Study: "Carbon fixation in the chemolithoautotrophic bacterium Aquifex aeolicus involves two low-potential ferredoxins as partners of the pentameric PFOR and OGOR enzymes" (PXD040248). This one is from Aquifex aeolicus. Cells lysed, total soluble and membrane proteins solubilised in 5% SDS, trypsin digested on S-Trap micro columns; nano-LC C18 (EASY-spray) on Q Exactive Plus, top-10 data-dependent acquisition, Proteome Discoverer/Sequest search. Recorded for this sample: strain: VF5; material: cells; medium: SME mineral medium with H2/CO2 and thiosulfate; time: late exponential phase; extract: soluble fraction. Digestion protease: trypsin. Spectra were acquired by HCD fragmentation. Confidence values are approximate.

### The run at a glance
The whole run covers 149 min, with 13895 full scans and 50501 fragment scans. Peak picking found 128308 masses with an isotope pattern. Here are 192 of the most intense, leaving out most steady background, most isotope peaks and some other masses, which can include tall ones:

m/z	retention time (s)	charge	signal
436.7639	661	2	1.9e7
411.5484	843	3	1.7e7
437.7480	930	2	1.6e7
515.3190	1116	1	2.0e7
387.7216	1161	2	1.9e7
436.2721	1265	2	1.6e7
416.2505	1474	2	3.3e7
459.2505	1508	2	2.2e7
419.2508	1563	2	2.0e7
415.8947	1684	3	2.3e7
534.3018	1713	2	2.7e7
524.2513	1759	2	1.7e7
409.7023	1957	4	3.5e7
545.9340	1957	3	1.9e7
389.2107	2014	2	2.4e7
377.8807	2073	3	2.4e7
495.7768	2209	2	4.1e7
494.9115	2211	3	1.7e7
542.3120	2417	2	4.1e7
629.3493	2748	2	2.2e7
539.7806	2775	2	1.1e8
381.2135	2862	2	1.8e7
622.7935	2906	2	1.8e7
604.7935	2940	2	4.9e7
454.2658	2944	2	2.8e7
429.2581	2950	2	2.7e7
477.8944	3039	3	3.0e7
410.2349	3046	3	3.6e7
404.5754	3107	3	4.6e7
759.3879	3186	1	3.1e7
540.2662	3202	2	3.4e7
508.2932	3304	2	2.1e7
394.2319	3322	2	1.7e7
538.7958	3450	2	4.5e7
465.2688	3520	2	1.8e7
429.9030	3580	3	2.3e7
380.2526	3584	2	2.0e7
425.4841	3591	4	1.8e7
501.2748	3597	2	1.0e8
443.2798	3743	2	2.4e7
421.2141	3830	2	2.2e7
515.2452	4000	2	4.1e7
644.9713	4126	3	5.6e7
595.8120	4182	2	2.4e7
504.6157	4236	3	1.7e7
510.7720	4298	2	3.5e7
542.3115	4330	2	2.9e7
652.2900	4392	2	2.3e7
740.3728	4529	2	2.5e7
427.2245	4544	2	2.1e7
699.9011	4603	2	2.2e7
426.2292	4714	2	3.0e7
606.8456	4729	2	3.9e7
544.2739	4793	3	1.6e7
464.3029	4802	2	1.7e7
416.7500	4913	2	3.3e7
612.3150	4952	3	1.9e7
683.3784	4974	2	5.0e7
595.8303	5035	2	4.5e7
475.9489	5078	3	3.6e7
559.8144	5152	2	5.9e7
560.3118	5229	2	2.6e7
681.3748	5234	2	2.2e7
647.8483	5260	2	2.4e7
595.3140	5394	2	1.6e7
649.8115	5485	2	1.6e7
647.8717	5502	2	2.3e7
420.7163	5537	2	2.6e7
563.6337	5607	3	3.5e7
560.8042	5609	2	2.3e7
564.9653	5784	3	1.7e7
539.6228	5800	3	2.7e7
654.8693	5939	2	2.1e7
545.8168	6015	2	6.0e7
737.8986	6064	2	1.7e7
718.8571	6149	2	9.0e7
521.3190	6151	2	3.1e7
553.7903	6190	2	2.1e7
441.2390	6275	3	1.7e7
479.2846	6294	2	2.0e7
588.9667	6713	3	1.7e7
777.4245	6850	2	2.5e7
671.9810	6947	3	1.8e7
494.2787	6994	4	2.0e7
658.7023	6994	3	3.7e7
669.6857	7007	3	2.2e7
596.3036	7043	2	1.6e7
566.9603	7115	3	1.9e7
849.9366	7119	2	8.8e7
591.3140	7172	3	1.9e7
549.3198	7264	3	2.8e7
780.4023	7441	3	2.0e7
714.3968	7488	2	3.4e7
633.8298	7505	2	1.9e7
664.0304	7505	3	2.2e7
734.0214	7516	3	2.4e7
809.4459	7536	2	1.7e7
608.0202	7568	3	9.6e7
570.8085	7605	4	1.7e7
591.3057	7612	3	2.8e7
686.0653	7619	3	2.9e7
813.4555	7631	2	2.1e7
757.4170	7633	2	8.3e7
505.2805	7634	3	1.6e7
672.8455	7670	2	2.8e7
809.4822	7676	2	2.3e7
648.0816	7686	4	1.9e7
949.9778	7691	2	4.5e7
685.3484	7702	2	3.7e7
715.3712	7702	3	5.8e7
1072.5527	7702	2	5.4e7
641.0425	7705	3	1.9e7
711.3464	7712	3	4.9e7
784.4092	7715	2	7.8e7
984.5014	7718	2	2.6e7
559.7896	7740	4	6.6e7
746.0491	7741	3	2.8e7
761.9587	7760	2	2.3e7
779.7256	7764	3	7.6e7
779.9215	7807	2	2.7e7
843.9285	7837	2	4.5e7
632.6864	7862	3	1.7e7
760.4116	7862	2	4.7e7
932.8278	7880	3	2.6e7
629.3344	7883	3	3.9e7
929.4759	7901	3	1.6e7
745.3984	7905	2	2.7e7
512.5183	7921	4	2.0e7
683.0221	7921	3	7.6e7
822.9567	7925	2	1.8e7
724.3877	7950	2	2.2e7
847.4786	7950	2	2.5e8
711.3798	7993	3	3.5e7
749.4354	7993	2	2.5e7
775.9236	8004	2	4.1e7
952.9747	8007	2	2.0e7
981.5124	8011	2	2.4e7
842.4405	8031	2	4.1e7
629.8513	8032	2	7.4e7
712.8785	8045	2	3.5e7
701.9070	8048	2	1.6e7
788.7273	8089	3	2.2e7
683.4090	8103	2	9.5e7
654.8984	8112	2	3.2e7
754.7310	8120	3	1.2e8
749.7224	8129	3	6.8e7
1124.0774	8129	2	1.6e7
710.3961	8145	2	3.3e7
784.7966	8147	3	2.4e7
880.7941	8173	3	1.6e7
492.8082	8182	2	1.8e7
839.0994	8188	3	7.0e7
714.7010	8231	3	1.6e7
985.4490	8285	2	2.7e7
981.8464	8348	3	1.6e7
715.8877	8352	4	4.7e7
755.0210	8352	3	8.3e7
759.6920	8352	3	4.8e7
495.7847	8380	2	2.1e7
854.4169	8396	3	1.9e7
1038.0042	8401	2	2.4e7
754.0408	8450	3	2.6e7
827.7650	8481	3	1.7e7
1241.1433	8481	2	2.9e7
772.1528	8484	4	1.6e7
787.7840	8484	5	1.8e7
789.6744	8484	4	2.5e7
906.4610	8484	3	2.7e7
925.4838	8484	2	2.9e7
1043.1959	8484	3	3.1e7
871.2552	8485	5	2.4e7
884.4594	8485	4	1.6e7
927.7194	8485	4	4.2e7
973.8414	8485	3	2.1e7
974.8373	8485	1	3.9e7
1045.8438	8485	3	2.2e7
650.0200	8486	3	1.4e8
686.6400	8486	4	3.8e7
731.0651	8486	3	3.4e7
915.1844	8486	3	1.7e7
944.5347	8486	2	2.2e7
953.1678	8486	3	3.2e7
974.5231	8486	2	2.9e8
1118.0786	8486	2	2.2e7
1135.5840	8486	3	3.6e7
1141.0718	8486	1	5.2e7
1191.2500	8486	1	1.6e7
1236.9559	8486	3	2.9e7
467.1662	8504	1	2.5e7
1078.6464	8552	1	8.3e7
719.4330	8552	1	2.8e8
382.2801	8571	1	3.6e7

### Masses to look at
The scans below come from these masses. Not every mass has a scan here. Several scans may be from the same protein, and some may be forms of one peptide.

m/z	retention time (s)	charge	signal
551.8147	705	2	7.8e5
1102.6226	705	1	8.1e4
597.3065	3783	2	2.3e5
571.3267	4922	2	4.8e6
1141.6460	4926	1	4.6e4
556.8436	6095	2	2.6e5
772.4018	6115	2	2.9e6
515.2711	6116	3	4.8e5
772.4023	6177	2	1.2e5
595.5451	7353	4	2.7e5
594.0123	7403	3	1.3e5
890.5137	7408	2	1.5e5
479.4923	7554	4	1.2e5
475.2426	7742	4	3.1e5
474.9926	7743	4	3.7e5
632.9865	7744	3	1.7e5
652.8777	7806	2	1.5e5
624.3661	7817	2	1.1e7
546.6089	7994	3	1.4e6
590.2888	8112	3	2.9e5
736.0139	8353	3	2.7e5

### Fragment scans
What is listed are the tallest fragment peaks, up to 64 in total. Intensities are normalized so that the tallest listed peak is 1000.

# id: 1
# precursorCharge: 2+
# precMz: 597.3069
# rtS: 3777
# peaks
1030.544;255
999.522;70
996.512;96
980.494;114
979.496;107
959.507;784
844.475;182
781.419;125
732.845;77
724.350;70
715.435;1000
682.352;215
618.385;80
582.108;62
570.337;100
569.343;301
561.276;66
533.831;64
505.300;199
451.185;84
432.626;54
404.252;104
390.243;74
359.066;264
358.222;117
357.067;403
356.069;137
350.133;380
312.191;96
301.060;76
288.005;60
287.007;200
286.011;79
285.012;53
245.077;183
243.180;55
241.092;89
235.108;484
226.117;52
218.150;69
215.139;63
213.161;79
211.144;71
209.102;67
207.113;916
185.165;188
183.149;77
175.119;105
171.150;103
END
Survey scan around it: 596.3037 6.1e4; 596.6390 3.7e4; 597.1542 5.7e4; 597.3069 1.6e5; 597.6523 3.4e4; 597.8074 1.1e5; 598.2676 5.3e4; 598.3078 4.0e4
Best candidate: YADEPLTSVAK
Probability correct: 0.99
Alternatives: n/a
Identified fragments: 183.149 PL-CO internal | 207.113 a2 | 211.144 PL internal | 215.139 LT internal | 218.150 y2 | 235.108 b2 | 245.077 DE internal | 312.191 PLT internal | 350.133 b3 | 358.222 y7++ | 404.252 y4 | 505.300 y5 | 618.385 y6 | 715.435 y7 | 844.475 y8 | 959.507 y9 | 1030.544 y10

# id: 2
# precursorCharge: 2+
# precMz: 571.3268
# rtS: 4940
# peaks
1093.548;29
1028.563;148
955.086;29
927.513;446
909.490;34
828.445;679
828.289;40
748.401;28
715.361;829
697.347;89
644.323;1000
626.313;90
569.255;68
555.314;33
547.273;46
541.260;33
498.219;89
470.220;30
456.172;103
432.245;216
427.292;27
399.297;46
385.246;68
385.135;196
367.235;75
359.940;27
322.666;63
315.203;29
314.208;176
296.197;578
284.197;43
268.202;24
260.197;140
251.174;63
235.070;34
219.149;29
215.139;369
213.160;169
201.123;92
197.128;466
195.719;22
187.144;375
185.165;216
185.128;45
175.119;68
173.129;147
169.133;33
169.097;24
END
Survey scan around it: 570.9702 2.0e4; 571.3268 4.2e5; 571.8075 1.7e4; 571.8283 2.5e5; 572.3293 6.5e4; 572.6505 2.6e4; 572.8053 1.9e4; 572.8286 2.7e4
Best candidate: ITVIAPDGDLK
Probability correct: 0.99
Alternatives: n/a
Identified fragments: 169.097 AP internal | 173.129 TV-CO internal | 185.128 IA internal | 185.165 VI-CO internal | 187.144 a2 | 197.128 b2-H2O | 201.123 TV internal | 213.160 VI internal | 215.139 b2 | 260.197 y2 | 284.197 VIA internal | 296.197 b3-H2O | 314.208 b3 | 322.666 y6++ | 385.135 PDGD internal | 385.246 TVIA internal | 399.297 a4 | 427.292 b4 | 432.245 y4 | 498.219 PDGDL internal | 547.273 y5 | 626.313 y6-H2O | 644.323 y6 | 697.347 y7-H2O | 715.361 y7 | 828.445 y8 | 927.513 y9 | 1028.563 y10

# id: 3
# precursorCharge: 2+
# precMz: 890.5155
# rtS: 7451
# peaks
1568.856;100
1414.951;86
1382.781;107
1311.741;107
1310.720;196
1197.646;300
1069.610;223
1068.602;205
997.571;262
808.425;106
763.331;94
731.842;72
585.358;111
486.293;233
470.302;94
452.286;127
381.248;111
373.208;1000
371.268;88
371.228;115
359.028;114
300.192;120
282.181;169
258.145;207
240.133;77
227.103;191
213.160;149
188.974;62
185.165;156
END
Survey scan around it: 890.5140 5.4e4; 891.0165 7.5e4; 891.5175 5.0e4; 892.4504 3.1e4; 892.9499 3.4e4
Best candidate: IVSVALEAGANAVVIPEK
Probability correct: 0.99
Alternatives: n/a
Identified fragments: 185.165 a2 | 213.160 b2 | 227.103 PE internal | 258.145 y2-H2O | 282.181 b3-H2O | 300.192 b3 | 371.228 SVAL internal | 373.208 y3 | 381.248 b4-H2O | 452.286 b5-H2O | 470.302 b5 | 486.293 y4 | 585.358 y5 | 997.571 y10 | 1068.602 y11 | 1069.610 y11 isotope | 1197.646 y12 | 1310.720 y13

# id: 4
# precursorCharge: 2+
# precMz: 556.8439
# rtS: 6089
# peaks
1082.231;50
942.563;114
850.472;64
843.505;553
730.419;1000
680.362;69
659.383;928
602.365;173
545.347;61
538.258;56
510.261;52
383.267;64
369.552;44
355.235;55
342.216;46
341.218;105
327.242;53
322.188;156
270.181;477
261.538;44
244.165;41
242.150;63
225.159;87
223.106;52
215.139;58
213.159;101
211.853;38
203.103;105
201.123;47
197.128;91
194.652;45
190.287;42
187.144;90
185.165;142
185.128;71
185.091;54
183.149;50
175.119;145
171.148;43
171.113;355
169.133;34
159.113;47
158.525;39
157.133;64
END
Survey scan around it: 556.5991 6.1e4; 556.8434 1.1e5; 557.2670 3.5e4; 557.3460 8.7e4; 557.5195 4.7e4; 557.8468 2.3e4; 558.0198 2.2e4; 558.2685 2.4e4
Best candidate: GIVLAGGGSLLR
Probability correct: 0.99
Alternatives: n/a
Identified fragments: 157.133 LA-CO internal | 171.113 b2 | 175.119 y1 | 185.128 LA internal | 185.165 IV-CO internal | 201.123 SL internal | 213.159 IV internal | 242.150 LAG internal | 270.181 b3 | 341.218 VLAG internal | 383.267 b4 | 545.347 y5 | 602.365 y6 | 659.383 y7 | 730.419 y8 | 843.505 y9 | 942.563 y10

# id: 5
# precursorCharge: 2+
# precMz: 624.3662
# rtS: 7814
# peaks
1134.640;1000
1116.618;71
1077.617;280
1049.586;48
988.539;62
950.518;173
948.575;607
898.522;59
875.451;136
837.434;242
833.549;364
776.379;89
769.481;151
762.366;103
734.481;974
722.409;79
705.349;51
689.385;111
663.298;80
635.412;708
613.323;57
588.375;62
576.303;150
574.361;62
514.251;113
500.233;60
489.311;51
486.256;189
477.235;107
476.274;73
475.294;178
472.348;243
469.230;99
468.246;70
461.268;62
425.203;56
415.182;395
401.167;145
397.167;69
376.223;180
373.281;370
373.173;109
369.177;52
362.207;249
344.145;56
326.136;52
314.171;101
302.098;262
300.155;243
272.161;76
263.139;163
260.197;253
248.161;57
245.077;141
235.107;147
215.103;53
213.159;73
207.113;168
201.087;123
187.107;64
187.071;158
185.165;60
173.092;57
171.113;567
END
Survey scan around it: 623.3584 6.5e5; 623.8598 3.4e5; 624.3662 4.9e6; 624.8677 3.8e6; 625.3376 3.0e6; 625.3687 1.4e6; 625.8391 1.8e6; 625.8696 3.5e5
Best candidate: LGEDVVYVLIK
Probability correct: 0.99
Alternatives: n/a
Identified fragments: 171.113 b2 | 185.165 VL-CO internal | 187.071 GE internal | 187.107 DV-CO internal | 213.159 VL internal | 215.103 DV internal | 245.077 ED internal | 260.197 y2 | 263.139 VY internal | 272.161 a3 | 300.155 b3 | 302.098 GED internal | 314.171 DVV internal | 326.136 EDV-H2O internal | 344.145 EDV internal | 362.207 VVY internal | 373.281 y3 | 376.223 YVL internal | 401.167 GEDV internal | 415.182 b4 | 472.348 y4 | 475.294 VYVL internal | 477.235 DVVY internal | 486.256 a5 | 514.251 b5 | 613.323 b6 | 635.412 y5 | 734.481 y6 | 776.379 b7 | 833.549 y7 | 875.451 b8 | 948.575 y8 | 988.539 b9 | 1077.617 y9 | 1134.640 y10
Looks chimeric with: EAVIDFVLDTK, 2+, precursor 625.34. Ions: 201.087 b2 | 248.161 y2 | 476.274 y4 | 722.409 y6 | 837.434 y7 | 950.518 y8 | 1049.586 y9

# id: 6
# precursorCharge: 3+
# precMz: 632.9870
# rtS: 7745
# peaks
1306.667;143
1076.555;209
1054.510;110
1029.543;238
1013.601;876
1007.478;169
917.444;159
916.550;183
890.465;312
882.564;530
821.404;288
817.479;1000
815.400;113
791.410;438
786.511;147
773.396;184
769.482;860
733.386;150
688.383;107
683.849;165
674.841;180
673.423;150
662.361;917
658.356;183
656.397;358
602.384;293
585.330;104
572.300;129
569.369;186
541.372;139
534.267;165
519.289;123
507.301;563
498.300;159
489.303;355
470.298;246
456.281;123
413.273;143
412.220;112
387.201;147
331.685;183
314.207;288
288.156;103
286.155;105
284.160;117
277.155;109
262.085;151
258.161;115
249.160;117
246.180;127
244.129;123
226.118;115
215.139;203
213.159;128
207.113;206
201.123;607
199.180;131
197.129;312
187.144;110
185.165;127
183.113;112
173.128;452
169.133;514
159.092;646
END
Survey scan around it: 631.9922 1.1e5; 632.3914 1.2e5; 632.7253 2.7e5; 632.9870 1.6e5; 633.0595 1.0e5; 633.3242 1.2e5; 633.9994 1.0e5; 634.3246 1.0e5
Best candidate: MKEFWVWVEPFDRK
Probability correct: 0.90
Alternatives: n/a
Identified fragments: 159.092 W immonium | 331.685 y5++ | 387.201 y6-H2O++ | 662.361 y5 | 773.396 y6-H2O | 791.410 y6 | 821.404 b6 | 890.465 y7 | 1007.478 b7 | 1076.555 y8
Looks chimeric with: SLIVKDIIPVSQLGSVVK, 3+, precursor 632.39. Ions: 201.123 b2 | 246.180 y2 | 314.207 b3 | 413.273 b4 | 489.303 y5 | 541.372 b5 | 602.384 y6 | 656.397 b6 | 769.482 b7 | 817.479 y8 | 882.564 b8 | 916.550 y9 | 1013.601 y10

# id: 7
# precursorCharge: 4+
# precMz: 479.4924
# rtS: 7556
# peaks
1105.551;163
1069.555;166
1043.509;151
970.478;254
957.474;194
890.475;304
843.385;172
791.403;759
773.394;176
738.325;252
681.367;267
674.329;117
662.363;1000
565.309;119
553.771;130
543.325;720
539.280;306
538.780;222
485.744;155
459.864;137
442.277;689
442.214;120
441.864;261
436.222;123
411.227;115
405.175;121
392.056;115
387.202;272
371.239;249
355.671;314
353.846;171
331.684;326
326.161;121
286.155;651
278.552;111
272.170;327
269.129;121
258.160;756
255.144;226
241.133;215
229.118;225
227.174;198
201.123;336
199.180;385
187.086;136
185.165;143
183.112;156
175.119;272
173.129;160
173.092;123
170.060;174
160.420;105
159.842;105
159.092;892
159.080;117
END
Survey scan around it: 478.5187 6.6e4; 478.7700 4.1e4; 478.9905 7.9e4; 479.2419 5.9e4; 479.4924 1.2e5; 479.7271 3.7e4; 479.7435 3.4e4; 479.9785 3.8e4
Best candidate: M[Oxidation]KEFWVWVEPFDRK at M+2
Probability correct: 0.98
Alternatives: n/a
Identified fragments: 159.092 W immonium | 331.684 y5++ | 387.202 y6-H2O++ | 405.175 b3 | 538.780 y8++ | 539.280 y8++ isotope | 565.309 y4 | 662.363 y5 | 674.329 b5-CH4SO | 738.325 b5 | 773.394 y6-H2O | 791.403 y6 | 890.475 y7

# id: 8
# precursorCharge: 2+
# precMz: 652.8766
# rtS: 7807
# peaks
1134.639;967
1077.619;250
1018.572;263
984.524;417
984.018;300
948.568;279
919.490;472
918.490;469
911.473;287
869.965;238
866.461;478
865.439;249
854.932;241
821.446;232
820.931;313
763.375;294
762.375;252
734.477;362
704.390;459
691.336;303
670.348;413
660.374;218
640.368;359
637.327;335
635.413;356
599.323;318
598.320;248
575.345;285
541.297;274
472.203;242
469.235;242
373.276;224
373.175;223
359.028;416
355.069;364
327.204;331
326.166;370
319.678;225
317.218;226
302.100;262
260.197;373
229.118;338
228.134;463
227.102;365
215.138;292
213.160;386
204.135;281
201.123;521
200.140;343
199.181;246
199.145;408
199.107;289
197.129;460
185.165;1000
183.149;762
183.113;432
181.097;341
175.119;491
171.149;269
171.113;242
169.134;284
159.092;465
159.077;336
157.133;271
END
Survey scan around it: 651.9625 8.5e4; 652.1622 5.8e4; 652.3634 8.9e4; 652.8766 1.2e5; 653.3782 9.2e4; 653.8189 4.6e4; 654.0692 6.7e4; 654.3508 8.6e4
Compared with scan 5, this peptide measures about 57.02 Da heavier. Shared peaks include that scan's y2, y3, y5, y6, y8, y9 and y10. Moved by the same mass: that scan's b2 to 228.134, b4 to 472.203, b6 to 670.348.
Best candidate: [Carbamidomethyl]-LGEDVVYVLIK
Probability correct: 0.85
Alternatives: n/a
Identified fragments: 171.113 b1 | 200.140 a2 | 228.134 b2 | 260.197 y2 | 373.276 y3 | 472.203 b4 | 635.413 y5 | 670.348 b6 | 734.477 y6 | 948.568 y8 | 1077.619 y9 | 1134.639 y10

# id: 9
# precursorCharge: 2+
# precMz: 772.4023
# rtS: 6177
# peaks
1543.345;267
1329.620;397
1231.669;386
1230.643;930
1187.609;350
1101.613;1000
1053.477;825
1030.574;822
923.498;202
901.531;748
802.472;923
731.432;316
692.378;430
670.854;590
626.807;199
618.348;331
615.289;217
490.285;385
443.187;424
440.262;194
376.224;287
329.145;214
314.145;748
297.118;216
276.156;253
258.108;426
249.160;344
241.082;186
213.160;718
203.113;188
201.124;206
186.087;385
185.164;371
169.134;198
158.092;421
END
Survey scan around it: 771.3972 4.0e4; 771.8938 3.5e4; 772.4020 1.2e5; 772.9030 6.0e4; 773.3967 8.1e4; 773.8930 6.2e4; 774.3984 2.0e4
Best candidate: NAQEAEVALQTLEK
Probability correct: 0.99
Alternatives: n/a
Identified fragments: 158.092 a2 | 186.087 b2 | 258.108 QE internal | 276.156 y2 | 297.118 b3-NH3 | 314.145 b3 | 329.145 AQE internal | 443.187 b4 | 490.285 y4 | 618.348 y5 | 670.854 y12-H2O++ | 731.432 y6 | 802.472 y7 | 901.531 y8 | 1030.574 y9 | 1101.613 y10 | 1230.643 y11

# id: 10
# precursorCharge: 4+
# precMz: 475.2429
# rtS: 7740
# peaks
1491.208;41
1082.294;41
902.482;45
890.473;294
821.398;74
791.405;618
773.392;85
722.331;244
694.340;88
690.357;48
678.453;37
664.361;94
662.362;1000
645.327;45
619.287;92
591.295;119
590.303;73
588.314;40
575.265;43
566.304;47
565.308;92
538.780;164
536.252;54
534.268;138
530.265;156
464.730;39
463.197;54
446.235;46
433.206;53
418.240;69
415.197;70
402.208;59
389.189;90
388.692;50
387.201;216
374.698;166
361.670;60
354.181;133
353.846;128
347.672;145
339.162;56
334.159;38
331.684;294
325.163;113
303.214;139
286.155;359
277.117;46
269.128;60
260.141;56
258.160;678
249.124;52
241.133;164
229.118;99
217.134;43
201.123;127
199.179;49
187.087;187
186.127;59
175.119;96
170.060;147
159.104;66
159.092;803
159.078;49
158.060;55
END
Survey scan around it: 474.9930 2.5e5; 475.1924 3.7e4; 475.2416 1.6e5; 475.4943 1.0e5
Best candidate: MKEFWVWVEPFDRK at M+1
Probability correct: 0.99
Alternatives: n/a
Identified fragments: 159.092 W immonium | 201.123 VE-CO internal | 229.118 VE internal | 249.124 EF-CO internal | 258.160 WV-CO internal | 260.141 b2 | 277.117 EF internal | 286.155 WV internal | 303.214 y2 | 331.684 y5++ | 361.670 b5++ | 387.201 y6-H2O++ | 389.189 b3 | 415.197 WVE internal | 418.240 y3 | 463.197 EFW internal | 530.265 y8-NH3++ | 536.252 b4 | 538.780 y8++ | 565.308 y4 | 588.314 y9++ | 591.295 KEFW internal | 662.362 y5 | 694.340 a5 | 722.331 b5 | 773.392 y6-H2O | 791.405 y6 | 821.398 b6 | 890.473 y7

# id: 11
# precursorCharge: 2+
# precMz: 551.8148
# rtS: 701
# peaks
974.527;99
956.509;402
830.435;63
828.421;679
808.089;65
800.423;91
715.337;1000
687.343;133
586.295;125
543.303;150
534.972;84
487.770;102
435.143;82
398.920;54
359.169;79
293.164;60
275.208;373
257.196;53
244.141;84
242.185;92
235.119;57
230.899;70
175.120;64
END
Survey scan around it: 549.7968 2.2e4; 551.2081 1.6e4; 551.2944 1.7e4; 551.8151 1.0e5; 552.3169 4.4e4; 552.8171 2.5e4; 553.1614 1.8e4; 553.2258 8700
Best candidate: SRDINEIKK
Probability correct: 0.99
Alternatives: n/a
Identified fragments: 242.185 IK internal | 244.141 b2 | 257.196 y2-H2O | 275.208 y2 | 359.169 b3 | 543.303 parent-NH3++ | 586.295 b5 | 687.343 a6 | 715.337 b6 | 800.423 a7 | 828.421 b7 | 956.509 b8

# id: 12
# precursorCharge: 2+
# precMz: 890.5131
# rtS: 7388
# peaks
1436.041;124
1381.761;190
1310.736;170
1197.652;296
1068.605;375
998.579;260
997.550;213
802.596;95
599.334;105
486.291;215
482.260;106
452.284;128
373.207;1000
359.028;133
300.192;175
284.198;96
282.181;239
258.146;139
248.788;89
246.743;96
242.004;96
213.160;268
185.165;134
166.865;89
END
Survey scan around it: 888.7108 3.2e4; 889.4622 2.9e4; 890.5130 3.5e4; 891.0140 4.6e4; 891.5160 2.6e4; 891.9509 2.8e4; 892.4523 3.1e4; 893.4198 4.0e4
Same precursor as scan 3. The peaks in common include that scan's b2, b3, y3, y4, y10, y11, y12 and y13.
Best candidate: IVSVALEAGANAVVIPEK
Probability correct: 0.99
Alternatives: n/a
Identified fragments: 185.165 a2 | 213.160 b2 | 258.146 y2-H2O | 282.181 b3-H2O | 284.198 VAL internal | 300.192 b3 | 373.207 y3 | 452.284 b5-H2O | 486.291 y4 | 599.334 y12++ | 997.550 y10 | 1068.605 y11 | 1197.652 y12 | 1310.736 y13 | 1381.761 y14

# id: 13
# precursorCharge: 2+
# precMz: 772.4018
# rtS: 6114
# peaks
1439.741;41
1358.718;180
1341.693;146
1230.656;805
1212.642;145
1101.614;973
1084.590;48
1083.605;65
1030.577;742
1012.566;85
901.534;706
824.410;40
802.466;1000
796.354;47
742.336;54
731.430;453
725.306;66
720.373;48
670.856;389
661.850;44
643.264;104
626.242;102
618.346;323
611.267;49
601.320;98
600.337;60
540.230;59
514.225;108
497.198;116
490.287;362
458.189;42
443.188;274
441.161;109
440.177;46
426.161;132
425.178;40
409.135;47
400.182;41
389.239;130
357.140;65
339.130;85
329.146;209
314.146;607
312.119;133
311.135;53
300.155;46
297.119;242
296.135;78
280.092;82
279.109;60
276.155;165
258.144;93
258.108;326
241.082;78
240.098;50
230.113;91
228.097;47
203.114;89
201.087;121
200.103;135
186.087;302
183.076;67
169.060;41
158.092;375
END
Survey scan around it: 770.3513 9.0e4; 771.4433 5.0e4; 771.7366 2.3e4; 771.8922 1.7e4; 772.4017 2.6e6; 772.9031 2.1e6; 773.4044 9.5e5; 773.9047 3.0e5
Same precursor as scan 9. Shared peaks include that scan's y4, y5, y6, y7, y8, y9, y10 and y11.
Best candidate: NAQEAEVALQTLEK
Probability correct: 0.99
Alternatives: n/a
Identified fragments: 158.092 a2 | 169.060 b2-NH3 | 183.076 EA-H2O internal | 186.087 b2 | 200.103 AQ internal | 201.087 EA internal | 230.113 QT internal | 240.098 QE-H2O internal | 258.108 QE internal | 258.144 y2-H2O | 276.155 y2 | 296.135 b3-H2O | 297.119 b3-NH3 | 300.155 AEV internal | 311.135 AQE-H2O internal | 314.146 b3 | 329.146 AQE internal | 389.239 y3 | 400.182 AQEA internal | 425.178 b4-H2O | 426.161 b4-NH3 | 443.188 b4 | 458.189 QEAE internal | 490.287 y4 | 497.198 b5-NH3 | 514.225 b5 | 600.337 y5-H2O | 601.320 y5-NH3 | 618.346 y5 | 626.242 b6-NH3 | 643.264 b6 | 670.856 y12-H2O++ | 725.306 b7-NH3 | 731.430 y6 | 742.336 b7 | 796.354 b8-NH3 | 802.466 y7 | 901.534 y8 | 1012.566 y9-H2O | 1030.577 y9 | 1083.605 y10-H2O | 1084.590 y10-NH3 | 1101.614 y10 | 1212.642 y11-H2O | 1230.656 y11 | 1341.693 y12-NH3 | 1358.718 y12

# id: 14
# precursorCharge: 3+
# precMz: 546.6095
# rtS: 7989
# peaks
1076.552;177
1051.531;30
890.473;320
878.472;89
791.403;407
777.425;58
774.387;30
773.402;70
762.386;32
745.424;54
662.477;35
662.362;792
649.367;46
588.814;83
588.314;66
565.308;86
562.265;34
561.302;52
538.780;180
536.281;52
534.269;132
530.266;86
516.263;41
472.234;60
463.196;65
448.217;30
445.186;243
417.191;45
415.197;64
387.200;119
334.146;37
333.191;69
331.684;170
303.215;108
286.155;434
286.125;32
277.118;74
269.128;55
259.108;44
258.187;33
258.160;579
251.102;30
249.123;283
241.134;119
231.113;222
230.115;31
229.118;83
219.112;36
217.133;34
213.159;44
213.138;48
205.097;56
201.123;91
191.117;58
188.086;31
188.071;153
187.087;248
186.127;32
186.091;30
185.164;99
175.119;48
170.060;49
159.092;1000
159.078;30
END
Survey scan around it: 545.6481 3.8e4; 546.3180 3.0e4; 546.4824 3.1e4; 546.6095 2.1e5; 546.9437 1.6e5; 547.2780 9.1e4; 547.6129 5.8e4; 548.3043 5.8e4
Relative to scan 6, this peptide measures about 259.13 Da lighter. Shared peaks include scan 6's y5, y5++, y6, y7 and y8. Shifted by that mass: scan 6's b6 to 562.265 (b4 here).
Best candidate: EFWVWVEPFDRK
Probability correct: 0.99
Alternatives: n/a
Identified fragments: 159.092 W immonium | 201.123 VE-CO internal | 229.118 VE internal | 249.123 a2 | 258.160 WV-CO internal | 259.108 b2-H2O | 277.118 b2 | 286.155 WV internal | 303.215 y2 | 331.684 y5++ | 387.200 y6-H2O++ | 415.197 WVE internal | 445.186 b3-H2O | 463.196 b3 | 472.234 WVW internal | 530.266 y8-NH3++ | 534.269 a4 | 538.780 y8++ | 562.265 b4 | 565.308 y4 | 588.314 y9++ | 588.814 y9++ isotope | 662.362 y5 | 791.403 y6 | 890.473 y7 | 1076.552 y8
Looks chimeric with: VLTQLFVDR, 2+, precursor 545.82. Ions: 175.119 y1 | 213.159 b2 | 536.281 y4 | 649.367 y5 | 777.425 y6 | 878.472 y7

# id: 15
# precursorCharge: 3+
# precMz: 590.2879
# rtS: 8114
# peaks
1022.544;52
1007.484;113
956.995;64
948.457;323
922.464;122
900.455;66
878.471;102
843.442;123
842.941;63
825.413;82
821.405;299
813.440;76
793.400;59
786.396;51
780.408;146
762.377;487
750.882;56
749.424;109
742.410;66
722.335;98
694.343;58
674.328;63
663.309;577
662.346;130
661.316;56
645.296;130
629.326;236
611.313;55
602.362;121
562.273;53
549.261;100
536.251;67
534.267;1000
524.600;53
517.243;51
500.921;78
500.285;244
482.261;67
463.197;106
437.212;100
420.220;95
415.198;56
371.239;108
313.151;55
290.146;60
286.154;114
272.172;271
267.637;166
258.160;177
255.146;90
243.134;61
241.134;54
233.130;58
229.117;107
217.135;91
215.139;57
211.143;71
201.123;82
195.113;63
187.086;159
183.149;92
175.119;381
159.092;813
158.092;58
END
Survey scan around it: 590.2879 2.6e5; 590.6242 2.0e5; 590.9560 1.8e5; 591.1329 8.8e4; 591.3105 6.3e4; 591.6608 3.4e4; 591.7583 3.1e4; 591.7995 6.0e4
Compared with scan 6, this peptide measures about 128.10 Da lighter. Shared peaks include scan 6's b6 and b7. Shifted by that mass, divided by the ion's charge: that scan's y5 to 534.267 (y4 here), y5++ to 267.637 (y4++ here), y6 to 663.309 (y5 here), y7 to 762.377 (y6 here), y8 to 948.457 (y7 here).
Best candidate: MKEFWVWVEPFDR
Probability correct: 0.99
Alternatives: n/a
Identified fragments: 158.092 y1-NH3 | 159.092 W immonium | 175.119 y1 | 201.123 VE-CO internal | 229.117 VE internal | 258.160 WV-CO internal | 267.637 y4++ | 286.154 WV internal | 290.146 y2 | 415.198 WVE internal | 437.212 y3 | 463.197 EFW internal | 517.243 y4-NH3 | 534.267 y4 | 536.251 b4 | 645.296 y5-H2O | 663.309 y5 | 722.335 b5 | 762.377 y6 | 821.405 b6 | 948.457 y7 | 1007.484 b7

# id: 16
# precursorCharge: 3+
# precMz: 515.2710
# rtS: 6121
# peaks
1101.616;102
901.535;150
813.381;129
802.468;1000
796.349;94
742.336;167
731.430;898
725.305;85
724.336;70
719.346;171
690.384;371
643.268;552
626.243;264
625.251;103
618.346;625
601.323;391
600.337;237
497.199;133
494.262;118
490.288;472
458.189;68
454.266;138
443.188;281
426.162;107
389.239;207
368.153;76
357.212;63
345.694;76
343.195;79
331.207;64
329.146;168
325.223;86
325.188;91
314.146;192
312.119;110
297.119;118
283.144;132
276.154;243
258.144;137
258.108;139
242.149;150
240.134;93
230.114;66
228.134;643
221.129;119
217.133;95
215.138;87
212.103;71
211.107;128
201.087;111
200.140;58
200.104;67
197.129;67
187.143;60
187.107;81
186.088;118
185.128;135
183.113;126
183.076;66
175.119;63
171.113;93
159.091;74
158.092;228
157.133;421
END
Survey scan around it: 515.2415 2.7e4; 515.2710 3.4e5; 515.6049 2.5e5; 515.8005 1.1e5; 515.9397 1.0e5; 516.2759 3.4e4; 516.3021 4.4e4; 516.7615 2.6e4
The same neutral mass as scan 9, in a different charge state. The peaks in common include scan 9's b4, y2, y4, y5, y6, y7, y8 and y10.
Best candidate: NAQEAEVALQTLEK
Probability correct: 0.99
Alternatives: n/a
Identified fragments: 157.133 AL-CO internal | 158.092 a2 | 171.113 VA internal | 183.076 EA-H2O internal | 185.128 AL internal | 186.088 b2 | 187.143 TL-CO internal | 197.129 TL-H2O internal | 200.104 AQ internal | 201.087 EA internal | 212.103 QT-H2O internal | 215.138 TL internal | 230.114 QT internal | 242.149 LQ internal | 258.108 QE internal | 258.144 y2-H2O | 276.154 y2 | 297.119 b3-NH3 | 314.146 b3 | 325.188 LQT-H2O internal | 329.146 AQE internal | 343.195 LQT internal | 357.212 y6-H2O++ | 389.239 y3 | 426.162 b4-NH3 | 443.188 b4 | 458.189 QEAE internal | 490.288 y4 | 497.199 b5-NH3 | 600.337 y5-H2O | 601.323 y5-NH3 | 618.346 y5 | 626.243 b6-NH3 | 643.268 b6 | 725.305 b7-NH3 | 731.430 y6 | 742.336 b7 | 796.349 b8-NH3 | 802.468 y7 | 813.381 b8 | 901.535 y8 | 1101.616 y10

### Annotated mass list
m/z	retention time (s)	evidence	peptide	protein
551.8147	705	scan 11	SRDINEIKK	aq_1922
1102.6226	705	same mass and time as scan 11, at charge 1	SRDINEIKK	aq_1922
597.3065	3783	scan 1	YADEPLTSVAK	mreB
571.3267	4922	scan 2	ITVIAPDGDLK	aq_1922
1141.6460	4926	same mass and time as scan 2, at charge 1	ITVIAPDGDLK	aq_1922
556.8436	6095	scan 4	GIVLAGGGSLLR	mreB
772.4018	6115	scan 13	NAQEAEVALQTLEK	aq_1922
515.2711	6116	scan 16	NAQEAEVALQTLEK	aq_1922
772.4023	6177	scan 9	NAQEAEVALQTLEK	aq_1922
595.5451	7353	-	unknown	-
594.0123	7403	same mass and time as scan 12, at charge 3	IVSVALEAGANAVVIPEK	aq_1922
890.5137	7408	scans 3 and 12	IVSVALEAGANAVVIPEK	aq_1922
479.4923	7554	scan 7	M[Oxidation]KEFWVWVEPFDRK at M+2	aq_1922
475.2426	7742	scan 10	MKEFWVWVEPFDRK at M+1	aq_1922
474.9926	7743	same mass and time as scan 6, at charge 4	MKEFWVWVEPFDRK	aq_1922
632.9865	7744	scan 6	MKEFWVWVEPFDRK	aq_1922
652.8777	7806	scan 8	[Carbamidomethyl]-LGEDVVYVLIK	aq_1922
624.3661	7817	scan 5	LGEDVVYVLIK	aq_1922
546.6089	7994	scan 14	EFWVWVEPFDRK	aq_1922
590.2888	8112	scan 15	MKEFWVWVEPFDR	aq_1922
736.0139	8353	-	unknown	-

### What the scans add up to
- Scans 1 and 4: 2 peptides of Cell shape-determining protein MreB (mreB, O67013). These scans cover residues 286-297 and 313-323 of its 341 residues.
- Scans 2, 3, 5, 6, 7, 8, 9, 10, 11, 12, 13, 14, 15 and 16: 8 peptides of 3-dehydroquinate synthase homolog (aq_1922, O67751). These scans cover residues 1-32, 44-65, 110-123 and 132-140 of its 331 residues.